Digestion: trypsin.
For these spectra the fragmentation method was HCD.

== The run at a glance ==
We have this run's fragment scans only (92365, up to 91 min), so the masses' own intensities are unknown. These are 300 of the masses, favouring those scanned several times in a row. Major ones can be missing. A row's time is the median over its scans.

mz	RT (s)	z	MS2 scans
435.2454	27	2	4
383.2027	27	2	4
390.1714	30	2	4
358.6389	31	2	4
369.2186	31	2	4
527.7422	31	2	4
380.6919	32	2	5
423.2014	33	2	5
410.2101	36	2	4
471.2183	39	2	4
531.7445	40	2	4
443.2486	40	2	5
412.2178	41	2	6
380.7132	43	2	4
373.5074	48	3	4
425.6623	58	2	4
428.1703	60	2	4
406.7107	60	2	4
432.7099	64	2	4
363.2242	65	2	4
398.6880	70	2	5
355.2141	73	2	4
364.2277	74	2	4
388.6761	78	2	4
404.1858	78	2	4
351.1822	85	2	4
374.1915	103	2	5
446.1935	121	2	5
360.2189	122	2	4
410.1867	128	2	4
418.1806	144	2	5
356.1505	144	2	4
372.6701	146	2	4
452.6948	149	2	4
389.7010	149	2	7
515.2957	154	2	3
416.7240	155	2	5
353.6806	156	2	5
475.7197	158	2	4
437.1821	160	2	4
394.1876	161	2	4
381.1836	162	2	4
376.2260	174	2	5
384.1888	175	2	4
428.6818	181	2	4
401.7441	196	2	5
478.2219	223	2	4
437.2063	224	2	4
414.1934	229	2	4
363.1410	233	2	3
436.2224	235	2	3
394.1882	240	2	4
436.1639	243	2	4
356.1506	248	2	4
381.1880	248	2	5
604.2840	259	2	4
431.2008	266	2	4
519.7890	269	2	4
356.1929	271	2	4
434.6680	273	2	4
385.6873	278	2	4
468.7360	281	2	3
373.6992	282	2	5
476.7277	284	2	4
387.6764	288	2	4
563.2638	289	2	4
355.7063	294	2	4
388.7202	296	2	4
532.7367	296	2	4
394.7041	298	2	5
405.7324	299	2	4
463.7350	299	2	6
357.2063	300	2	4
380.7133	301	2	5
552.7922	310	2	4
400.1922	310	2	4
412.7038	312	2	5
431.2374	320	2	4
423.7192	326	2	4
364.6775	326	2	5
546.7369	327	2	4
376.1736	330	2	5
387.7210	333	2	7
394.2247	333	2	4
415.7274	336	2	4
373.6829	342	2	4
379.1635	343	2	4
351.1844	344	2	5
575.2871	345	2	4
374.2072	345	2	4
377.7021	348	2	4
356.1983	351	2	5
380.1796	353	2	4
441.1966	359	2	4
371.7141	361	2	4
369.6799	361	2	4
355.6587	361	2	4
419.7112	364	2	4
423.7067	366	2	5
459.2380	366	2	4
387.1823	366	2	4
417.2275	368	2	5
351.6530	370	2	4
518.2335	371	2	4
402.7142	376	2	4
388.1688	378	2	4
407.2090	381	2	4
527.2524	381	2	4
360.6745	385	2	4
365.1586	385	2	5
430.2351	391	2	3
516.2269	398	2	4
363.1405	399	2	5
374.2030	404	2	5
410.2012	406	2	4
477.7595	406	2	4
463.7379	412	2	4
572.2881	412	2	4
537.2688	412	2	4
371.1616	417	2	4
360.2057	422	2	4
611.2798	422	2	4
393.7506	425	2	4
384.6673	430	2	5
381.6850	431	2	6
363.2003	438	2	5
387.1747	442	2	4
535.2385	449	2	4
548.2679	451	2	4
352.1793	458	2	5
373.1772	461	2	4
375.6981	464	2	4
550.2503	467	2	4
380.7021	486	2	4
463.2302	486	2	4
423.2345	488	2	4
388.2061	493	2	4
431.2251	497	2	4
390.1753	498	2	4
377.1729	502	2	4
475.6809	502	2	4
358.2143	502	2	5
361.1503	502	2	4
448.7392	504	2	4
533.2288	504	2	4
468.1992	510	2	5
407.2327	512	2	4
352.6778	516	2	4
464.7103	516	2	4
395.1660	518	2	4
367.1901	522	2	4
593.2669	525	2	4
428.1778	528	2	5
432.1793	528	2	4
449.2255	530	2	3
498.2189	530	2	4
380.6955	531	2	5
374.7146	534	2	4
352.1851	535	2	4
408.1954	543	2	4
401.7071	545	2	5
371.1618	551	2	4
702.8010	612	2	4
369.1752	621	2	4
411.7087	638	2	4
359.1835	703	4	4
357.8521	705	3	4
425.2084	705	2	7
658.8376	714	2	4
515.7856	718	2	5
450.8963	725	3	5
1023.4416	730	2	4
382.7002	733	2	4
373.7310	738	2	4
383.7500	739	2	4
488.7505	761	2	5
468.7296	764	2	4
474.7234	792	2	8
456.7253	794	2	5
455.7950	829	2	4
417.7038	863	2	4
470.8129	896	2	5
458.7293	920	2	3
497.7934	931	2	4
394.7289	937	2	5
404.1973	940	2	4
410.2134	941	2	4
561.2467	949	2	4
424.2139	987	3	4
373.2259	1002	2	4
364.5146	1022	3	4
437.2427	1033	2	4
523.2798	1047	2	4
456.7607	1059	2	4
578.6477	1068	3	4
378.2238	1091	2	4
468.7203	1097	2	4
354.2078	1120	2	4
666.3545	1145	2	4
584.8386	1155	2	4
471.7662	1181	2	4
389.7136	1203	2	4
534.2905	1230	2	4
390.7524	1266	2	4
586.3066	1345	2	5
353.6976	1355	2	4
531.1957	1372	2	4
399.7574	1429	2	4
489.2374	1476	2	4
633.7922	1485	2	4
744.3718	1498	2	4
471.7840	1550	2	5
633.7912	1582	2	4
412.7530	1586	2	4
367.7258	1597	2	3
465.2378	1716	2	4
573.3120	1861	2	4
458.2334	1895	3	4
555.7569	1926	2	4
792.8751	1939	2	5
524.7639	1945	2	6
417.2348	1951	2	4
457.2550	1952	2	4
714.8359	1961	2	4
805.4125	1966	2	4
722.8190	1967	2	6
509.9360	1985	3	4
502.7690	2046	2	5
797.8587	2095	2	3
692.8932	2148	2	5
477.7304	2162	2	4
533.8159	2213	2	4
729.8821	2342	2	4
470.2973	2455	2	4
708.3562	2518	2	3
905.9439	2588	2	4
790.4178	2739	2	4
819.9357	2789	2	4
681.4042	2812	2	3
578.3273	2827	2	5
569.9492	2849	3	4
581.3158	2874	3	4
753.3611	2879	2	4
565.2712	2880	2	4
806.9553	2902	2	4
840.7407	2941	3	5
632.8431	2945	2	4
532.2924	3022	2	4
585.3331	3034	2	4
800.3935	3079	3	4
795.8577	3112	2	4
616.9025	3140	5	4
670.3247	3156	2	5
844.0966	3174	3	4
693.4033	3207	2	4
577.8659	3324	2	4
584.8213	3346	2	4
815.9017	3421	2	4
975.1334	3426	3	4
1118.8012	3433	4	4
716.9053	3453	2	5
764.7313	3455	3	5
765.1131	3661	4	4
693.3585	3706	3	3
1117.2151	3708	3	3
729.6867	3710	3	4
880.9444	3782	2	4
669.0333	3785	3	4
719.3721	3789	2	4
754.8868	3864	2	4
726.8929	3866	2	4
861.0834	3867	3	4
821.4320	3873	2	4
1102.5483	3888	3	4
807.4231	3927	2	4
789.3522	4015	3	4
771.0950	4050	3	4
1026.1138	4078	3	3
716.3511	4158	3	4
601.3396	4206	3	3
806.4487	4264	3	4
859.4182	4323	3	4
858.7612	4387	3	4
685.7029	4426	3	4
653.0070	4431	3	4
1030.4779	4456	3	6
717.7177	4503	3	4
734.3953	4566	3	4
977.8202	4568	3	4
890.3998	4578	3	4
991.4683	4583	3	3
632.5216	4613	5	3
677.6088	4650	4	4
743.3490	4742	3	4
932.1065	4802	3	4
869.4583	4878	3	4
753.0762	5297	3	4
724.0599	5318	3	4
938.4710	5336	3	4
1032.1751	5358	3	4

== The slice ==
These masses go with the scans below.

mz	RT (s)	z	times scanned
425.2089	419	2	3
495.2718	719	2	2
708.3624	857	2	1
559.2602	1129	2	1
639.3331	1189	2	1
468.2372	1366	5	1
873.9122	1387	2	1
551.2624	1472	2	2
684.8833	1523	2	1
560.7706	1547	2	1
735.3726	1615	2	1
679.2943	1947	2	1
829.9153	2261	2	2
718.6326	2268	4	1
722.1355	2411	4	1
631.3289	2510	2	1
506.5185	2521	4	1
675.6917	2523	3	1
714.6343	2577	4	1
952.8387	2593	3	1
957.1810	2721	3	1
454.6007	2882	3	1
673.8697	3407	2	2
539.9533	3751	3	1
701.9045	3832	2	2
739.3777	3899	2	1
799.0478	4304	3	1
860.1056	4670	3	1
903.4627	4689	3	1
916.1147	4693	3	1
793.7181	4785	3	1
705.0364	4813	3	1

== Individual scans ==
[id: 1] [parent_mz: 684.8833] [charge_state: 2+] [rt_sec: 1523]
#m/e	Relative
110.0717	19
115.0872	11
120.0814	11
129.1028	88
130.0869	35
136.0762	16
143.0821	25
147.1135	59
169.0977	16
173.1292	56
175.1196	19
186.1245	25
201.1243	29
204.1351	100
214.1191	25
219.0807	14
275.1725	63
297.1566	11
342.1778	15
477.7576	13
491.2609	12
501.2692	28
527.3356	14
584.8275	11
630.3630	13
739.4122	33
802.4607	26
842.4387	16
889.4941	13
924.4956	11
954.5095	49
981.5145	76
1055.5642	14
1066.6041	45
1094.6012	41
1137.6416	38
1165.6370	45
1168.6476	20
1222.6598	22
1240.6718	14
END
Assignments: 147.1135 [y1]; 204.1351 [y2]; 275.1725 [y3]; 630.3630 [y8]; 842.4387 [y10]; 1055.5642 [y12]; 1168.6476 [y13]; 584.8275 [y13^2+]; 201.1243 [b2]; 527.3356 [b5]; 739.4122 [b7]; 924.4956 [b10]; 981.5145 [b11]; 491.2609 [b11^2+]; 1094.6012 [b12]; 1165.6370 [b13]; 1222.6598 [b14]; 129.1028 [y1-H2O]; 130.0869 [y1-NH3]; 186.1245 [y2-H2O]; 173.1292 [a2]; 1066.6041 [a12]; 1137.6416 [a13]
Best hit: SILGRPDGGAGLAGK
How sure: 99%

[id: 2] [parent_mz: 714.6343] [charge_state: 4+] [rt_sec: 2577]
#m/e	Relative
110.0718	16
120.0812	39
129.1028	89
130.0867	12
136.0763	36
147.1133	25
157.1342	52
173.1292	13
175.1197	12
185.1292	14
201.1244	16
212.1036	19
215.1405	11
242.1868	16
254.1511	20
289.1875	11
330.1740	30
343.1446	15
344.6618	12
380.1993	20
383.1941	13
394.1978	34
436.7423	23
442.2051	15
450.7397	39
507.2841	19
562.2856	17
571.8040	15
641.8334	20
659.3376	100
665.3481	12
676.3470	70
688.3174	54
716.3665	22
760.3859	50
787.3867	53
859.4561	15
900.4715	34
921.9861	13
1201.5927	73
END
Assignments: 147.1133 [y1]; 289.1875 [y3]; 562.2856 [y6]; 659.3376 [y7]; 330.1740 [y7^2+]; 760.3859 [y8]; 859.4561 [y9]; 1201.5927 [y12]; 665.3481 [y13^2+]; 921.9861 [y18^2+]; 185.1292 [b2]; 688.3174 [b6]; 344.6618 [b6^2+]; 787.3867 [b7]; 394.1978 [b7^2+]; 900.4715 [b8]; 450.7397 [b8^2+]; 507.2841 [b9^2+]; 571.8040 [b10^2+]; 129.1028 [y1-H2O]; 130.0867 [y1-NH3]; 201.1244 [y2-NH3]; 641.8334 [b12-H2O^2+]; 157.1342 [a2]; 212.1036 [internal-PN]; 215.1405 [internal-TL]; 242.1868 [internal-LK]; 343.1446 [internal-PNM]; 110.0718 [immonium H]
Best hit: ALNDHHVLLEGTLLKPNMVTPGSEAAK
How sure: 99%

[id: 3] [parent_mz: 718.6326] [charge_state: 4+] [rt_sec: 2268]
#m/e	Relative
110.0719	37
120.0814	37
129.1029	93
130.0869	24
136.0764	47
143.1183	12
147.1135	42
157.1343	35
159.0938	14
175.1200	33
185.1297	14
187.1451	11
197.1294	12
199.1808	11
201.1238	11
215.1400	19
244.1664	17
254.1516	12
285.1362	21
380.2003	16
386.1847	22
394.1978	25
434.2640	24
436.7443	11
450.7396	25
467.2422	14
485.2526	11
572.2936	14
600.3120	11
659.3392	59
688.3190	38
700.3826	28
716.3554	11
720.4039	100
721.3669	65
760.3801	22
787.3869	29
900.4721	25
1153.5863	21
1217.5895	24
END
Against scan 2, the neutral mass is about 15.99 Da heavier. The peaks in common include scan 2's b6, b7, b7^2+, b8, b8^2+, y1, y7 and y8. Shifted by that mass: that scan's y12 to 1217.5895.
Assignments: 147.1135 [y1]; 659.3392 [y7]; 760.3801 [y8]; 1217.5895 [y12]; 185.1297 [b2]; 688.3190 [b6]; 787.3869 [b7]; 394.1978 [b7^2+]; 900.4721 [b8]; 450.7396 [b8^2+]; 600.3120 [b11^2+]; 129.1029 [y1-H2O]; 130.0869 [y1-NH3]; 201.1238 [y2-NH3]; 1153.5863 [y12-CH4SO]; 157.1343 [a2]; 187.1451 [internal-TL-CO]; 197.1294 [internal-TL-H2O]; 215.1400 [internal-TL]; 110.0719 [immonium H]
Best hit: ALNDHHVLLEGTLLKPNM(+15.99)VTPGSEAAK
How sure: 90%

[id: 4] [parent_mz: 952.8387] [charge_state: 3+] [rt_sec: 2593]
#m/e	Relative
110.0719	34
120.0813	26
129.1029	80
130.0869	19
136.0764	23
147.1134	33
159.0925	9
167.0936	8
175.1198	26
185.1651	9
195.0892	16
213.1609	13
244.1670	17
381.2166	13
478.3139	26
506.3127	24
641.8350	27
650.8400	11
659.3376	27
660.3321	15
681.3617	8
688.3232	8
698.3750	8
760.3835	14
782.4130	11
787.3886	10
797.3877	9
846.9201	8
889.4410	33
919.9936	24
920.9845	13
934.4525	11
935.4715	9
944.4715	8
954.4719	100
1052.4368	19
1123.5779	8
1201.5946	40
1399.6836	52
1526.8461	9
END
Assignments: 147.1134 [y1]; 659.3376 [y7]; 760.3835 [y8]; 1201.5946 [y12]; 688.3232 [b6]; 787.3886 [b7]; 650.8400 [b12^2+]; 1526.8461 [b14]; 129.1029 [y1-H2O]; 130.0869 [y1-NH3]; 641.8350 [b12-H2O^2+]; 698.3750 [b13-H2O^2+]; 110.0719 [immonium H]
Best hit: ALNDHHVLLEGTLLKPNMVTPGSEAAK at M+1
How sure: 90%

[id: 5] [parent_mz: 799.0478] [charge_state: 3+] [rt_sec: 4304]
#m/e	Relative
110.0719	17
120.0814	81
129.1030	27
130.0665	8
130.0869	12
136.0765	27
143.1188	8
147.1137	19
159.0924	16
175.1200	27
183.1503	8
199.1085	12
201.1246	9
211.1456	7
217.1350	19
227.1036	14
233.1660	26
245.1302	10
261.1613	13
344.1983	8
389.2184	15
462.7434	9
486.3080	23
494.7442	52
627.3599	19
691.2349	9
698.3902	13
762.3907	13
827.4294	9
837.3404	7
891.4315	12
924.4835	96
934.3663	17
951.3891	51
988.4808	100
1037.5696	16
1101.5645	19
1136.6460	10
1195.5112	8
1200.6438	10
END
Assignments: 175.1200 [y1]; 486.3080 [y4]; 762.3907 [y6]; 891.4315 [y7]; 988.4808 [y8]; 494.7442 [y8^2+]; 1101.5645 [y9]; 1200.6438 [y10]; 261.1613 [b2]; 389.2184 [b3]; 837.3404 [b7]; 951.3891 [b8]; 1195.5112 [b10]; 698.3902 [y6-CH4SO]; 827.4294 [y7-CH4SO]; 924.4835 [y8-CH4SO]; 462.7434 [y8-CH4SO^2+]; 1037.5696 [y9-CH4SO]; 934.3663 [b8-NH3]; 233.1660 [a2]; 183.1503 [internal-IP-CO]; 199.1085 [internal-PT]; 211.1456 [internal-IP]; 217.1350 [internal-PF-CO]; 227.1036 [internal-PE]; 245.1302 [internal-PF]; 344.1983 [internal-PFV]; 120.0814 [immonium F]
Best hit: FLQMSDDNPFVIPEM(+15.99)EPTLR
How sure: 99%

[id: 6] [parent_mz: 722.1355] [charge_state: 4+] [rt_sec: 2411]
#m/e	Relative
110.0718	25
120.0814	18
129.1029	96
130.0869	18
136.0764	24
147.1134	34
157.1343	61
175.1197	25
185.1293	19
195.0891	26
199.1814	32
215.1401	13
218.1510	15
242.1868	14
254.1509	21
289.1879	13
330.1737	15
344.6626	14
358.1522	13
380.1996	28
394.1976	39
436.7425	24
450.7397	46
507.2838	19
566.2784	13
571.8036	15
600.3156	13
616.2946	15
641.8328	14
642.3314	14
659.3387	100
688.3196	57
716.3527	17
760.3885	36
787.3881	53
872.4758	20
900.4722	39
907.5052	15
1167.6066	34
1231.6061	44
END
Assignments: none made
Best hit: no confident match

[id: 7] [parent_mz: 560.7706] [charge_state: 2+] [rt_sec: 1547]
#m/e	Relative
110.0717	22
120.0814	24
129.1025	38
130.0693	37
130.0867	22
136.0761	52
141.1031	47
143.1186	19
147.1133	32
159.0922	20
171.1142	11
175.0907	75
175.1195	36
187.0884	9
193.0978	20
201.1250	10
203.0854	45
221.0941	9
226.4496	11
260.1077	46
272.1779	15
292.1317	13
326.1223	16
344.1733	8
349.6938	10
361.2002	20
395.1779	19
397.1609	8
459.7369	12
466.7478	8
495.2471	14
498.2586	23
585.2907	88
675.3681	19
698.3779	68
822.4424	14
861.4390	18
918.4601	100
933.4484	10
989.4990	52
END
Assignments: 175.1195 [y1]; 361.2002 [y2]; 498.2586 [y3]; 585.2907 [y4]; 698.3779 [y5]; 349.6938 [y5^2+]; 861.4390 [y6]; 918.4601 [y7]; 459.7369 [y7^2+]; 989.4990 [y8]; 203.0854 [b2]; 260.1077 [b3]; 344.1733 [y2-NH3]; 175.0907 [a2]; 193.0978 [internal-GY-CO]; 201.1250 [internal-LS]; 221.0941 [internal-GY]; 292.1317 [internal-AGY]; 110.0717 [immonium H]; 136.0761 [immonium Y]; 159.0922 [immonium W]
Best hit: MAGYLSHWR
How sure: 99%

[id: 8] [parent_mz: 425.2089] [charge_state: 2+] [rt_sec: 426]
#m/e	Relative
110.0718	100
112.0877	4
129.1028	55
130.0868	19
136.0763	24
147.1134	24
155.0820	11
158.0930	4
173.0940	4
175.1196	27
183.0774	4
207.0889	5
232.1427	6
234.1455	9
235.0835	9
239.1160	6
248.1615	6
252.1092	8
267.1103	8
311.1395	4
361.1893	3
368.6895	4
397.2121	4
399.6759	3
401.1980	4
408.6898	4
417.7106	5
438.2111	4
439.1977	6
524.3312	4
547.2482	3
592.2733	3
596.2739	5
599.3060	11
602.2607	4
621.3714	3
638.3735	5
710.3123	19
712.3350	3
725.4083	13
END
Assignments: 147.1134 [y1]; 248.1615 [y2]; 267.1103 [b2]; 439.1977 [b4]; 602.2607 [b5]; 129.1028 [y1-H2O]; 130.0868 [y1-NH3]; 239.1160 [a2]; 155.0820 [internal-TA-H2O]; 173.0940 [internal-TA]; 110.0718 [immonium H]; 136.0763 [immonium Y]
Best hit: HETAYTK
How sure: 95%

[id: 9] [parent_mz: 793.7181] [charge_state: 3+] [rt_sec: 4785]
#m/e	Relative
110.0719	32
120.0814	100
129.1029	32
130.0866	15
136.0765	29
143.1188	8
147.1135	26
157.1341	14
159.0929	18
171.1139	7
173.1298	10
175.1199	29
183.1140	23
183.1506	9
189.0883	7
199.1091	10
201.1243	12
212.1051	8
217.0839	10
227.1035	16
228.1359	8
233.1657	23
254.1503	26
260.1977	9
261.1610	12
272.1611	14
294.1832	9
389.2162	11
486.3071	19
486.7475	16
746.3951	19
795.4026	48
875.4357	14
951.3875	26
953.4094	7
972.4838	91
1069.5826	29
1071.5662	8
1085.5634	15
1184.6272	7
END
Compared with scan 5, the neutral mass is about 15.99 Da lighter. Shared peaks include scan 5's b2, b3, b8, y1 and y4. Shifted by that mass, divided by the ion's charge: that scan's y6 to 746.3951, y7 to 875.4357, y8 to 972.4838, y8^2+ to 486.7475, y9 to 1085.5634.
Assignments: 175.1199 [y1]; 486.3071 [y4]; 746.3951 [y6]; 875.4357 [y7]; 972.4838 [y8]; 486.7475 [y8^2+]; 1085.5634 [y9]; 1184.6272 [y10]; 261.1610 [b2]; 389.2162 [b3]; 951.3875 [b8]; 233.1657 [a2]; 171.1139 [internal-PT-CO]; 199.1091 [internal-PT]; 212.1051 [internal-NP]; 227.1035 [internal-PE]; 120.0814 [immonium F]
Best hit: FLQMSDDNPFVIPEMEPTLR
How sure: 99%

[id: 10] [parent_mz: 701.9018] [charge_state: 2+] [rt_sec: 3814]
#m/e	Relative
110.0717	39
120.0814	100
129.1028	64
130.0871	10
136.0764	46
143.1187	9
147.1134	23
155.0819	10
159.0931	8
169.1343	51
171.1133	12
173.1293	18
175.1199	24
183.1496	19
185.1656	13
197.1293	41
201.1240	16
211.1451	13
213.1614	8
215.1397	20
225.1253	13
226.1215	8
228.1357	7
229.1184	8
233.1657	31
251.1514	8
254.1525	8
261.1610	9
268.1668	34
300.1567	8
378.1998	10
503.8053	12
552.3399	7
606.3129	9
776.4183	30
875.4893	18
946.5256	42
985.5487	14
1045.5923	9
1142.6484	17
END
Assignments: 147.1134 [y1]; 378.1998 [y4]; 606.3129 [y6]; 776.4183 [y8]; 875.4893 [y9]; 946.5256 [y10]; 1045.5923 [y11]; 1142.6484 [y12]; 261.1610 [b2]; 129.1028 [y1-H2O]; 130.0871 [y1-NH3]; 233.1657 [a2]; 228.1357 [internal-AVG]; 268.1668 [internal-PVA]; 120.0814 [immonium F]
Best hit: FIPVAVGLLDSSGK
How sure: 99%

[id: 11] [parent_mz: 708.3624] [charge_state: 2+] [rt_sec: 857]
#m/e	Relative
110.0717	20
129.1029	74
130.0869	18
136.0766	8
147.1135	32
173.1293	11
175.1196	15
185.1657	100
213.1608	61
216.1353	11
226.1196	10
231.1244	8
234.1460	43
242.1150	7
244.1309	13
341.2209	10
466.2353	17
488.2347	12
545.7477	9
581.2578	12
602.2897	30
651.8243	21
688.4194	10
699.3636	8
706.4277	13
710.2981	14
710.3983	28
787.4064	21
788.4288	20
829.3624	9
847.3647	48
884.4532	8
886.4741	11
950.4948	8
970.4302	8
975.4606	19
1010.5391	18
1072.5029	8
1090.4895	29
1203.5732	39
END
Assignments: 147.1135 [y1]; 234.1460 [y2]; 466.2353 [y4]; 581.2578 [y5]; 847.3647 [y7]; 975.4606 [y8]; 488.2347 [y8^2+]; 1090.4895 [y9]; 545.7477 [y9^2+]; 1203.5732 [y10]; 602.2897 [y10^2+]; 651.8243 [y11^2+]; 213.1608 [b2]; 706.4277 [b6]; 950.4948 [b8]; 129.1029 [y1-H2O]; 130.0869 [y1-NH3]; 216.1353 [y2-H2O]; 829.3624 [y7-H2O]; 688.4194 [b6-H2O]; 185.1657 [a2]; 699.3636 [parent-H2O^2+]; 244.1309 [internal-DK]; 110.0717 [immonium H]
Best hit: IVLDKHEDTMSK
How sure: 99%

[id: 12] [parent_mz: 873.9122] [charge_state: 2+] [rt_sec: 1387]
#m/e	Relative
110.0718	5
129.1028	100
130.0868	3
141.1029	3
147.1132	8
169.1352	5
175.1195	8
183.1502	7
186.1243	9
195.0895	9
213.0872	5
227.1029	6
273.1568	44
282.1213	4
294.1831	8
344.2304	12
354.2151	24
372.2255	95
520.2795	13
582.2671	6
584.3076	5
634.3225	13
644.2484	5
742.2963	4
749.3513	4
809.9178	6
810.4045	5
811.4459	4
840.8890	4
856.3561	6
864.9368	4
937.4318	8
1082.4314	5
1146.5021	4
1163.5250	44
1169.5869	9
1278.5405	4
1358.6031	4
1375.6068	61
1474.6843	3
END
Assignments: 147.1132 [y1]; 294.1831 [y2]; 520.2795 [y4]; 634.3225 [y5]; 749.3513 [y6]; 937.4318 [y8]; 1163.5250 [y10]; 582.2671 [y10^2+]; 1375.6068 [y12]; 1474.6843 [y13]; 273.1568 [b3]; 372.2255 [b4]; 584.3076 [b6]; 810.4045 [b8]; 129.1028 [y1-H2O]; 130.0868 [y1-NH3]; 1146.5021 [y10-NH3]; 354.2151 [b4-H2O]; 344.2304 [a4]; 186.1243 [internal-GK]; 213.0872 [internal-PD]; 227.1029 [internal-PE]
Best hit: SGKVPDPESTDNPEFK
How sure: 99%

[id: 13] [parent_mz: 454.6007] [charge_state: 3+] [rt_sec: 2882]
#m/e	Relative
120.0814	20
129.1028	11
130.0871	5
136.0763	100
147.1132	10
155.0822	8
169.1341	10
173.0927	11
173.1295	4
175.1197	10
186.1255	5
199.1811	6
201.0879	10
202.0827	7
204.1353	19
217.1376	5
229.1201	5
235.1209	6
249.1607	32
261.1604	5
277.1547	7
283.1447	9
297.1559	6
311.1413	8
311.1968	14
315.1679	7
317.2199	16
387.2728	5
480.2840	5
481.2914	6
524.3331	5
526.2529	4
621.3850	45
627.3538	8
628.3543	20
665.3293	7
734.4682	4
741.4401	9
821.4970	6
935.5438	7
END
Assignments: 175.1197 [y1]; 387.2728 [y3]; 524.3331 [y4]; 621.3850 [y5]; 311.1968 [y5^2+]; 734.4682 [y6]; 821.4970 [y7]; 935.5438 [y8]; 201.0879 [b2]; 173.0927 [a2]; 297.1559 [internal-LNS-H2O]; 315.1679 [internal-LNS]
Best hit: EALLNSLPHLVR
How sure: 99%

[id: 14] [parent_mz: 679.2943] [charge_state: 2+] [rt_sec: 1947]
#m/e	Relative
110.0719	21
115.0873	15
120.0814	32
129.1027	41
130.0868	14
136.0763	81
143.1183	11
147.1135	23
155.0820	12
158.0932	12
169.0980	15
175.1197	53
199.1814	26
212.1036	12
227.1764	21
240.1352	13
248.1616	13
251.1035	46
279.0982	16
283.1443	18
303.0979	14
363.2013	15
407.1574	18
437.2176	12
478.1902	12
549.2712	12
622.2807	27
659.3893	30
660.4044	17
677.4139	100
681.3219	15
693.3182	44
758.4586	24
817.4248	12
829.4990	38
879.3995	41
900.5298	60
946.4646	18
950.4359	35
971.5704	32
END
Assignments: 175.1197 [y1]; 363.2013 [y3]; 622.2807 [y6]; 693.3182 [y7]; 879.3995 [y8]; 950.4359 [y9]; 279.0982 [b2]; 407.1574 [b3]; 478.1902 [b4]; 158.0932 [y1-NH3]; 251.1035 [a2]; 136.0763 [immonium Y]
Best hit: DYQAWASGDTSR at M+1
How sure: 99%

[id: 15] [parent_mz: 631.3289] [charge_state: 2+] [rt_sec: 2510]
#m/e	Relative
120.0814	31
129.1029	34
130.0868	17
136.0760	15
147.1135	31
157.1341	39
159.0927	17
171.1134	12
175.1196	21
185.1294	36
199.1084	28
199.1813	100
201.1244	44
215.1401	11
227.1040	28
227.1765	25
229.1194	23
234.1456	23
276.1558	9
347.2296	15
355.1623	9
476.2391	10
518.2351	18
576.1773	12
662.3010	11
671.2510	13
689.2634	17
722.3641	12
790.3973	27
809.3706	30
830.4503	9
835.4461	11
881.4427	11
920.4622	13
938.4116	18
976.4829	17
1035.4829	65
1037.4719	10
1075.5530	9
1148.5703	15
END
Assignments: 147.1135 [y1]; 234.1456 [y2]; 347.2296 [y3]; 920.4622 [y8]; 1035.4829 [y9]; 1148.5703 [y10]; 227.1765 [b2]; 129.1029 [y1-H2O]; 130.0868 [y1-NH3]; 199.1813 [a2]
Best hit: ILDEDDTLISK
How sure: 99%

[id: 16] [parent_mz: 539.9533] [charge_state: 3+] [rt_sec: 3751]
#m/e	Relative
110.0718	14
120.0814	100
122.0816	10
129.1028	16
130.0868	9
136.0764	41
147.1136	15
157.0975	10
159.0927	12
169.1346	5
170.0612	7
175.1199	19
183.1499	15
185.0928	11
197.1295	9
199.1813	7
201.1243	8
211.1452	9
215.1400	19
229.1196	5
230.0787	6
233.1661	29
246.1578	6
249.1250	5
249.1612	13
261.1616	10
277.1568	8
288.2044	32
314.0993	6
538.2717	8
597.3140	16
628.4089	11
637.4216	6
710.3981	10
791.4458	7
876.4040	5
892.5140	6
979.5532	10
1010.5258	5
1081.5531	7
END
Assignments: 175.1199 [y1]; 288.2044 [y2]; 597.3140 [y5]; 710.3981 [y6]; 1010.5258 [y8]; 1081.5531 [y9]; 261.1616 [b2]; 233.1661 [a2]; 201.1243 [internal-DI-CO]; 229.1196 [internal-DI]; 249.1612 [internal-LY-CO]; 277.1568 [internal-LY]; 110.0718 [immonium H]; 120.0814 [immonium F]; 136.0764 [immonium Y]; 159.0927 [immonium W]
Best hit: FLYLANWLHGDIR
How sure: 80%

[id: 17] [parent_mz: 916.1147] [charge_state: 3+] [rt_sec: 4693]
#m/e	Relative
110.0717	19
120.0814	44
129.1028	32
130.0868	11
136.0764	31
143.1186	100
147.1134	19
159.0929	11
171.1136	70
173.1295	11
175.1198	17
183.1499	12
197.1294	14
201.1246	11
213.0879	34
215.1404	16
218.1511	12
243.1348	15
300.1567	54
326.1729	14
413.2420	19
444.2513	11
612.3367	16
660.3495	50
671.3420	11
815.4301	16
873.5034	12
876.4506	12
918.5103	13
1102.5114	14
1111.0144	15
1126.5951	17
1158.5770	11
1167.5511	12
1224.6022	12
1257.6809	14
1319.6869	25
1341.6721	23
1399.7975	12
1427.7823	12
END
Assignments: 147.1134 [y1]; 815.4301 [y8]; 1111.0144 [y21^2+]; 1167.5511 [y22^2+]; 171.1136 [b2]; 300.1567 [b3]; 413.2420 [b4]; 129.1028 [y1-H2O]; 130.0868 [y1-NH3]; 143.1186 [a2]; 173.1295 [internal-IS-CO]; 201.1246 [internal-IS]; 213.0879 [internal-PD]; 215.1404 [internal-EL-CO]; 243.1348 [internal-EL]; 120.0814 [immonium F]; 136.0764 [immonium Y]
Best hit: AVELLYDTALISSGFTPDSPAELGNK and a potassium ion in place of a proton (+37.956 Da), position not fixed by the fragments
How sure: 40%

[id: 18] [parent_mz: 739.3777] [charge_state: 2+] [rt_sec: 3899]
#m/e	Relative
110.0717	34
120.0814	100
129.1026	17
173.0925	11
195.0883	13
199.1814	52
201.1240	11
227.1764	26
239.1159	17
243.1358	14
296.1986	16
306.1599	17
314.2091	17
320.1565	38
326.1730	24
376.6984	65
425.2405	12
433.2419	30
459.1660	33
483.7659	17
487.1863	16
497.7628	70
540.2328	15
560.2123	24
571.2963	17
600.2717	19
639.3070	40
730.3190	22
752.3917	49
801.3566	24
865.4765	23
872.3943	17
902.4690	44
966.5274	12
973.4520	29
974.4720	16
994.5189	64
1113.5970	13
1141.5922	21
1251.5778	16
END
Assignments: 902.4690 [y8]; 1251.5778 [y11]; 227.1764 [b2]; 314.2091 [b3]; 129.1026 [y1-H2O]; 296.1986 [b3-H2O]; 199.1814 [a2]
Best hit: ILSMMPMEELVGK
How sure: 90%

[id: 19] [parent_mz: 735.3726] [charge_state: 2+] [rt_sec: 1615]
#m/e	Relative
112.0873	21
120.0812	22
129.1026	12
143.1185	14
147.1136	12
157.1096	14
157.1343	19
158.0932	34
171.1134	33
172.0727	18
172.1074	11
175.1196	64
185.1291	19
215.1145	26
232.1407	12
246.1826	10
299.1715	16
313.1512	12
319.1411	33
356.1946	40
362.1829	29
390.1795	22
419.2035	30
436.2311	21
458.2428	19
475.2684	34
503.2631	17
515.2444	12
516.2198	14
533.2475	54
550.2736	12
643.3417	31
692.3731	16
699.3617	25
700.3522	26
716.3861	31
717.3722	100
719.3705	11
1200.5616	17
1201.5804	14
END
Assignments: 147.1136 [y1]; 246.1826 [y2]; 643.3417 [y6]; 1200.5616 [y11]; 171.1134 [b2]; 129.1026 [y1-H2O]; 143.1185 [a2]; 120.0812 [immonium F]
Best hit: VAVGFDTHPNGEVK
How sure: 85%

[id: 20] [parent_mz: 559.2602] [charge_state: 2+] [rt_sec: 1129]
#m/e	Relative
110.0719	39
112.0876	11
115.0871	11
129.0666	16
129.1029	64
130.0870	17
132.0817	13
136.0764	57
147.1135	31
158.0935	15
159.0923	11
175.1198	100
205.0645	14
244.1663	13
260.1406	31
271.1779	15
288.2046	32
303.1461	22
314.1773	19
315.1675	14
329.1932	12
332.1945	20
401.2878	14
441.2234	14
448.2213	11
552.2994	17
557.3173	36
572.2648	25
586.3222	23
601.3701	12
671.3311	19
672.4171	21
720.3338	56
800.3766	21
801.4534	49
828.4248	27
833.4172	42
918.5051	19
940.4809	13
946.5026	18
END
Assignments: 175.1198 [y1]; 441.2234 [y3]; 572.2648 [y4]; 671.3311 [y5]; 800.3766 [y6]; 158.0935 [y1-NH3]; 110.0719 [immonium H]; 112.0876 [immonium R-NH3]
Best hit: LGM(+15.99)EVMHER
How sure: 99%

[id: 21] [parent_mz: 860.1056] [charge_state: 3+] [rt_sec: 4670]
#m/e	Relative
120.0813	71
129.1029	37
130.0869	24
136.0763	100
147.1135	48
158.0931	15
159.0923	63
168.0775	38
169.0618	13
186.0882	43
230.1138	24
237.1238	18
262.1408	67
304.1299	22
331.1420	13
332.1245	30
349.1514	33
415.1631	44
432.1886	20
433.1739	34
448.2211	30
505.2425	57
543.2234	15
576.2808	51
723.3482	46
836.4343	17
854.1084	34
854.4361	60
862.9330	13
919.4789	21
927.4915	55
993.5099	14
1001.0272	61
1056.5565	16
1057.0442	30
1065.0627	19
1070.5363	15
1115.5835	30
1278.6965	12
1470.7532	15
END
Assignments: 147.1135 [y1]; 262.1408 [y2]; 448.2211 [y3]; 505.2425 [y4]; 576.2808 [y5]; 723.3482 [y6]; 836.4343 [y7]; 1070.5363 [y9]; 1470.7532 [y13]; 927.4915 [y17^2+]; 1001.0272 [y18^2+]; 1065.0627 [y19^2+]; 1115.5835 [y20^2+]; 186.0882 [b2]; 349.1514 [b3]; 129.1029 [y1-H2O]; 130.0869 [y1-NH3]; 168.0775 [b2-H2O]; 169.0618 [b2-NH3]; 331.1420 [b3-H2O]; 332.1245 [b3-NH3]; 432.1886 [b4-H2O]; 433.1739 [b4-NH3]; 862.9330 [b16-H2O^2+]; 919.4789 [b17-H2O^2+]; 993.5099 [b18-NH3^2+]; 1057.0442 [b20-H2O^2+]; 158.0931 [a2]; 854.1084 [parent-H2O^3+]; 854.4361 [parent-NH3^3+]; 230.1138 [internal-TQ]; 120.0813 [immonium F]; 136.0763 [immonium Y]; 159.0923 [immonium W]
Best hit: QGYTQFGGLRPFGVSFLFAGWDK
How sure: 90%

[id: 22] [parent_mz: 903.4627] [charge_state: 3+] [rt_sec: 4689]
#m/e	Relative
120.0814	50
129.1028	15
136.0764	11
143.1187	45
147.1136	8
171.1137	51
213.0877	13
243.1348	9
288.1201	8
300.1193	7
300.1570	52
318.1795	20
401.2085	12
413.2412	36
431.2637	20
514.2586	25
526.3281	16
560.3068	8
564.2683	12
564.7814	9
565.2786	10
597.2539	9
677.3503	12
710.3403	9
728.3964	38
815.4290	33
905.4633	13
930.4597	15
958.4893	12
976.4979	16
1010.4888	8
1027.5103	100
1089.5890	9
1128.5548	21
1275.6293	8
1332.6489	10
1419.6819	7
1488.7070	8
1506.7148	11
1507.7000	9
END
Assignments: 147.1136 [y1]; 318.1795 [y3]; 431.2637 [y4]; 560.3068 [y5]; 728.3964 [y7]; 815.4290 [y8]; 930.4597 [y9]; 1027.5103 [y10]; 514.2586 [y10^2+]; 1128.5548 [y11]; 564.7814 [y11^2+]; 1275.6293 [y12]; 1332.6489 [y13]; 1419.6819 [y14]; 710.3403 [y14^2+]; 1506.7148 [y15]; 171.1137 [b2]; 300.1570 [b3]; 413.2412 [b4]; 526.3281 [b5]; 905.4633 [b8]; 976.4979 [b9]; 1089.5890 [b10]; 129.1028 [y1-H2O]; 1488.7070 [y15-H2O]; 958.4893 [b9-H2O]; 143.1187 [a2]; 213.0877 [internal-PD]; 243.1348 [internal-EL]; 288.1201 [internal-DTA]; 300.1193 [internal-PDS]; 597.2539 [internal-PDSPAE]; 120.0814 [immonium F]; 136.0764 [immonium Y]; 565.2786 [y11^2+ isotope]
Best hit: AVELLYDTALISSGFTPDSPAELGNK
How sure: 99%

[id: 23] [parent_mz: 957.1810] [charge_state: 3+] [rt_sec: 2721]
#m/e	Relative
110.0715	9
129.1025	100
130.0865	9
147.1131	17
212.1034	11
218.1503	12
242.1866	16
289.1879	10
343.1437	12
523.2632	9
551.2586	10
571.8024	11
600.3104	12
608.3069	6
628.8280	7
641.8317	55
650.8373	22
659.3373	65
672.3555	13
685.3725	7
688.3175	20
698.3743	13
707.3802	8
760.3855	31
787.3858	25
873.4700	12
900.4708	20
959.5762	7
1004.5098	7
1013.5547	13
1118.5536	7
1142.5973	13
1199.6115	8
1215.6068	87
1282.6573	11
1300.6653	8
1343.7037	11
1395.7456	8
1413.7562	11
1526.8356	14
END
Assignments: none made
Best hit: not identified

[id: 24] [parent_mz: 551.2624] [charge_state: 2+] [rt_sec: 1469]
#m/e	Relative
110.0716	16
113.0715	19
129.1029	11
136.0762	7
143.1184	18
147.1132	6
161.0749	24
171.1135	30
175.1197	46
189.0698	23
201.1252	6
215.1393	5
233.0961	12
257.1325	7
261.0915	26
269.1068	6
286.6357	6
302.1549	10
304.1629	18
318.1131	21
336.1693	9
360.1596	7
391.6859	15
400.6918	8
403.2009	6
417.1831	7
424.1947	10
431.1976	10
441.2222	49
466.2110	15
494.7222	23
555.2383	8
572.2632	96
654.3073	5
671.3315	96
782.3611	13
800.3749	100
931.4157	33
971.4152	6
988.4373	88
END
Compared with scan 20, the neutral mass is about 16.00 Da lighter. Shared peaks include that scan's y1, y3, y4, y5 and y6.
Assignments: 175.1197 [y1]; 304.1629 [y2]; 441.2222 [y3]; 572.2632 [y4]; 286.6357 [y4^2+]; 671.3315 [y5]; 336.1693 [y5^2+]; 800.3749 [y6]; 400.6918 [y6^2+]; 931.4157 [y7]; 466.2110 [y7^2+]; 988.4373 [y8]; 494.7222 [y8^2+]; 171.1135 [b2]; 302.1549 [b3]; 431.1976 [b4]; 424.1947 [y3-NH3]; 555.2383 [y4-NH3]; 654.3073 [y5-NH3]; 782.3611 [y6-H2O]; 391.6859 [y6-H2O^2+]; 971.4152 [y8-NH3]; 143.1184 [a2]; 403.2009 [a4]; 161.0749 [internal-GM-CO]; 189.0698 [internal-GM]; 233.0961 [internal-ME-CO]; 261.0915 [internal-ME]; 269.1068 [internal-MH]; 318.1131 [internal-GME]; 360.1596 [internal-MEV]; 417.1831 [internal-GMEV]; 110.0716 [immonium H]
Best hit: LGMEVMHER
How sure: 99%

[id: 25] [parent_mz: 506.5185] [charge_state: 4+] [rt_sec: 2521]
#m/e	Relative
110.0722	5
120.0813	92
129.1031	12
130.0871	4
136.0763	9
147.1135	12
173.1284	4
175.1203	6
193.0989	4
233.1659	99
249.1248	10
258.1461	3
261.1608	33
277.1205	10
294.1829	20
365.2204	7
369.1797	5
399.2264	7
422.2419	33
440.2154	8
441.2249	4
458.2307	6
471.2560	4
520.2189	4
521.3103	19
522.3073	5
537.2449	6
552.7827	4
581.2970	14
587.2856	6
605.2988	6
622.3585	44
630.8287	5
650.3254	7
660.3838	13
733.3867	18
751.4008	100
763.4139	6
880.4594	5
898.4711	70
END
Assignments: 175.1203 [y1]; 660.3838 [y6]; 399.2264 [y7^2+]; 471.2560 [y9^2+]; 552.7827 [y10^2+]; 581.2970 [y11^2+]; 630.8287 [y12^2+]; 537.2449 [b5]; 650.3254 [b6]; 763.4139 [b7]; 520.2189 [b5-NH3]; 605.2988 [b12-NH3^2+]; 110.0722 [immonium H]; 120.0813 [immonium F]; 136.0763 [immonium Y]
Best hit: QDHGVLLVGYGSHGFAPIR
How sure: 99%
Looks chimeric with: IFETVGAFK (2+, m/z 506.28): 147.1135 [y1]; 261.1608 [b2]; 294.1829 [y2]; 365.2204 [y3]; 422.2419 [y4]; 521.3103 [y5]; 622.3585 [y6]; 751.4008 [y7]; 898.4711 [y8]

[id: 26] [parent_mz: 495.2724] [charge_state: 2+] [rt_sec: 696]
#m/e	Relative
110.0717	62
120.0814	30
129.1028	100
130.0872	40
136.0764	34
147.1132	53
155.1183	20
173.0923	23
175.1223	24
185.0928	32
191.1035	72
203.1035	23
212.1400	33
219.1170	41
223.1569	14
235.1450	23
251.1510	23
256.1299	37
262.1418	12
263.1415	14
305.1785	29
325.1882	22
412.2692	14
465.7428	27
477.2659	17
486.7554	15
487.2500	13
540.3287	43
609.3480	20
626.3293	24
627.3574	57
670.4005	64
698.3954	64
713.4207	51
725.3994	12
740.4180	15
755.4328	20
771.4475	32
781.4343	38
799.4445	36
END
Assignments: 191.1035 [y2]; 412.2692 [b4]; 540.3287 [b5]; 627.3574 [b6]; 698.3954 [b7]; 799.4445 [b8]; 173.0923 [y2-H2O]; 609.3480 [b6-H2O]; 305.1785 [b6-H2O^2+]; 781.4343 [b8-H2O]; 670.4005 [a7]; 771.4475 [a8]; 486.7554 [parent-NH3^2+]
Best hit: RLAAQSATTA
How sure: 99%

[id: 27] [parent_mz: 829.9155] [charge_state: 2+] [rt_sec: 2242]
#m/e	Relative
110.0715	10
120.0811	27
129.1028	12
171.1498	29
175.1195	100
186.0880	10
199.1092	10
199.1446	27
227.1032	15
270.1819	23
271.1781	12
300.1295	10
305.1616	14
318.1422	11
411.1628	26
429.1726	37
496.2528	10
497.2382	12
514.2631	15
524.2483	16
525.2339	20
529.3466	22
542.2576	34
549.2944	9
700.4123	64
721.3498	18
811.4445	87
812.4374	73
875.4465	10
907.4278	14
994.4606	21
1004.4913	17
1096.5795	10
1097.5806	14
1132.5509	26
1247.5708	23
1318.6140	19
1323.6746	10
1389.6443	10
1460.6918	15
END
Assignments: 175.1195 [y1]; 875.4465 [y7]; 1004.4913 [y8]; 1132.5509 [y10]; 1247.5708 [y11]; 1318.6140 [y12]; 1389.6443 [y13]; 1460.6918 [y14]; 199.1446 [b2]; 270.1819 [b3]; 514.2631 [y4-H2O]; 171.1498 [a2]
Best hit: VVAAADGAEELTVEER
How sure: 99%

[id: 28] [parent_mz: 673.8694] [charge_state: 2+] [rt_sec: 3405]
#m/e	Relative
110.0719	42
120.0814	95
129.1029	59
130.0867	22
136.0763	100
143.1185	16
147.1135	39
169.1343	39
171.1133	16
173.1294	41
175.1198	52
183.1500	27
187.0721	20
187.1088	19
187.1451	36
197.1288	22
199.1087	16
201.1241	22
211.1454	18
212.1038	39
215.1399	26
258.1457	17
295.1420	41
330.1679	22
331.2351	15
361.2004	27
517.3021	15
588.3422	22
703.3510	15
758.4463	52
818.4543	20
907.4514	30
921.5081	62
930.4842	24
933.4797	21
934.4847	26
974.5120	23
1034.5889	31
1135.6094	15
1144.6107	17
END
Assignments: 147.1135 [y1]; 331.2351 [y3]; 517.3021 [y5]; 588.3422 [y6]; 758.4463 [y8]; 921.5081 [y9]; 1034.5889 [y10]; 212.1038 [b2]; 129.1029 [y1-H2O]; 130.0867 [y1-NH3]; 295.1420 [b3-H2O]; 136.0763 [immonium Y]
Best hit: NPTLYGLAADALK
How sure: 99%

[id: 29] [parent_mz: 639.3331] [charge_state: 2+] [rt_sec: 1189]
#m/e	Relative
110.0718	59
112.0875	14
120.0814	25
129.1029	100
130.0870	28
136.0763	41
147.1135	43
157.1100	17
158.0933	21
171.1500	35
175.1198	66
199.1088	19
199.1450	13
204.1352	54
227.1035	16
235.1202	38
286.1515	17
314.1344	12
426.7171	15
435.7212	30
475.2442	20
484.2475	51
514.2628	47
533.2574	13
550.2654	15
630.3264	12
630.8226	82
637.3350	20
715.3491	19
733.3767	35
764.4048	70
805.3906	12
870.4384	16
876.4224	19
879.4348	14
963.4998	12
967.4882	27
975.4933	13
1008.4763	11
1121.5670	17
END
Assignments: 175.1198 [y1]; 764.4048 [y8]; 879.4348 [y9]; 1008.4763 [y10]; 1121.5670 [y11]; 514.2628 [b4]; 805.3906 [b7]; 876.4224 [b8]; 975.4933 [b9]; 157.1100 [y1-H2O]; 158.0933 [y1-NH3]; 286.1515 [y3-NH3]; 630.3264 [parent-H2O^2+]; 630.8226 [parent-NH3^2+]; 112.0875 [immonium R-NH3]; 136.0763 [immonium Y]
Best hit: RLEDAGYAVGAR
How sure: 99%

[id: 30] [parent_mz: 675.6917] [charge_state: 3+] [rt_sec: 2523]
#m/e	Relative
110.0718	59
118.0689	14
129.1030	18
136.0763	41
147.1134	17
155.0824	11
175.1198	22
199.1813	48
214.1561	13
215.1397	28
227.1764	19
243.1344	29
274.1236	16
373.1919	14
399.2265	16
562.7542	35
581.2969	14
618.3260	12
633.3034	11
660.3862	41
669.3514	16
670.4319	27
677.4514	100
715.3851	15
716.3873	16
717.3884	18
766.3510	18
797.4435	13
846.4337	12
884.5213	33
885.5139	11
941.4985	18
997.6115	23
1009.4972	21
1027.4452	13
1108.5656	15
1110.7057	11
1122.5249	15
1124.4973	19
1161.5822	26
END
Assignments: 175.1198 [y1]; 660.3862 [y6]; 797.4435 [y7]; 399.2265 [y7^2+]; 941.4985 [y9]; 1161.5822 [y11]; 581.2969 [y11^2+]; 633.3034 [b6-NH3]; 669.3514 [parent-NH3^3+]; 373.1919 [internal-GFAP]; 110.0718 [immonium H]; 136.0763 [immonium Y]
Best hit: QDHGVLLVGYGSHGFAPIR at M+2
How sure: 90%

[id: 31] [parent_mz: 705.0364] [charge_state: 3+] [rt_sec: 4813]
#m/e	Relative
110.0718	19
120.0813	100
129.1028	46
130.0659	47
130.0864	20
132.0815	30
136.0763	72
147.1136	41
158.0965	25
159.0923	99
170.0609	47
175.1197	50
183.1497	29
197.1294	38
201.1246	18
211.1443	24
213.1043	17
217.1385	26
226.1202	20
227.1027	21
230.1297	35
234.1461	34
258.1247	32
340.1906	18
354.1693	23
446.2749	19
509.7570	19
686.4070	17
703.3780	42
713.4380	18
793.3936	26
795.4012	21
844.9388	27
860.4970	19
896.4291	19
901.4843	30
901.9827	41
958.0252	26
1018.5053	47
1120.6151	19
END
Assignments: 175.1197 [y1]; 713.4380 [y6]; 860.4970 [y7]; 1120.6151 [y9]; 211.1443 [b2]; 896.4291 [b7]; 183.1497 [a2]; 120.0813 [immonium F]; 136.0763 [immonium Y]
Best hit: LPNFFNYPPYFTLQPVR
How sure: 90%

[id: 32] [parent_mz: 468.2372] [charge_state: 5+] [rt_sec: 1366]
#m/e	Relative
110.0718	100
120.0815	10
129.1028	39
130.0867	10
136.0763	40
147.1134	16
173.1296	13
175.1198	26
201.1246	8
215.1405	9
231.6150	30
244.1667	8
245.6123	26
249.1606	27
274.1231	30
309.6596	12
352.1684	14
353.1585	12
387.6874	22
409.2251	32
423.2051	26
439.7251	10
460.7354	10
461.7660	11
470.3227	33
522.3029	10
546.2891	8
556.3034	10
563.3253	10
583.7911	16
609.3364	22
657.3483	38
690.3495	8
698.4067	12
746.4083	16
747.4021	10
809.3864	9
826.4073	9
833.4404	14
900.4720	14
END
Assignments: 175.1198 [y1]; 409.2251 [y3]; 522.3029 [y4]; 609.3364 [y5]; 900.4720 [y8]; 583.7911 [y10^2+]; 690.3495 [y12^2+]; 353.1585 [b4]; 245.6123 [b5^2+]; 274.1231 [b6^2+]; 352.1684 [b8^2+]; 387.6874 [b9^2+]; 423.2051 [b10^2+]; 173.1296 [internal-SI-CO]; 201.1246 [internal-SI]; 110.0718 [immonium H]; 120.0815 [immonium F]
Best hit: HGTGHGVGAALNVHEGPHSISFR
How sure: 99%

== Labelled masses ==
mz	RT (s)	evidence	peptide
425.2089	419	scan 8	HETAYTK
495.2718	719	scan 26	RLAAQSATTA
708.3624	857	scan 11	IVLDKHEDTMSK
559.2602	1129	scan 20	LGM(+15.99)EVMHER
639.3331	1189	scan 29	RLEDAGYAVGAR
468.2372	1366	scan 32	HGTGHGVGAALNVHEGPHSISFR
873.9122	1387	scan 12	SGKVPDPESTDNPEFK
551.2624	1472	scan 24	LGMEVMHER
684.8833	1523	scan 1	SILGRPDGGAGLAGK
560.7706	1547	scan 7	MAGYLSHWR
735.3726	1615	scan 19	VAVGFDTHPNGEVK
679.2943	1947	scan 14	DYQAWASGDTSR at M+1
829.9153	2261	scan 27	VVAAADGAEELTVEER
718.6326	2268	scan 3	ALNDHHVLLEGTLLKPNM(+15.99)VTPGSEAAK
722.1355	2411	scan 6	not assigned
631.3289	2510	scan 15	ILDEDDTLISK
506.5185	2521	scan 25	QDHGVLLVGYGSHGFAPIR
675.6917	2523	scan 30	QDHGVLLVGYGSHGFAPIR at M+2
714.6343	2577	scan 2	ALNDHHVLLEGTLLKPNMVTPGSEAAK
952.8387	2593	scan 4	ALNDHHVLLEGTLLKPNMVTPGSEAAK at M+1
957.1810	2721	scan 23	not assigned
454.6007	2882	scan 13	EALLNSLPHLVR
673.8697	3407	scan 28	NPTLYGLAADALK
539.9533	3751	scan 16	FLYLANWLHGDIR (uncertain)
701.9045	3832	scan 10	FIPVAVGLLDSSGK
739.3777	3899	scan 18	ILSMMPMEELVGK
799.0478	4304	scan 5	FLQMSDDNPFVIPEM(+15.99)EPTLR
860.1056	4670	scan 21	QGYTQFGGLRPFGVSFLFAGWDK
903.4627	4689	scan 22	AVELLYDTALISSGFTPDSPAELGNK
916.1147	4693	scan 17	AVELLYDTALISSGFTPDSPAELGNK plus a potassium ion in place of a proton (+37.956 Da), site not determined (only a guess)
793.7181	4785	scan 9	FLQMSDDNPFVIPEMEPTLR
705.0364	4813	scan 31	LPNFFNYPPYFTLQPVR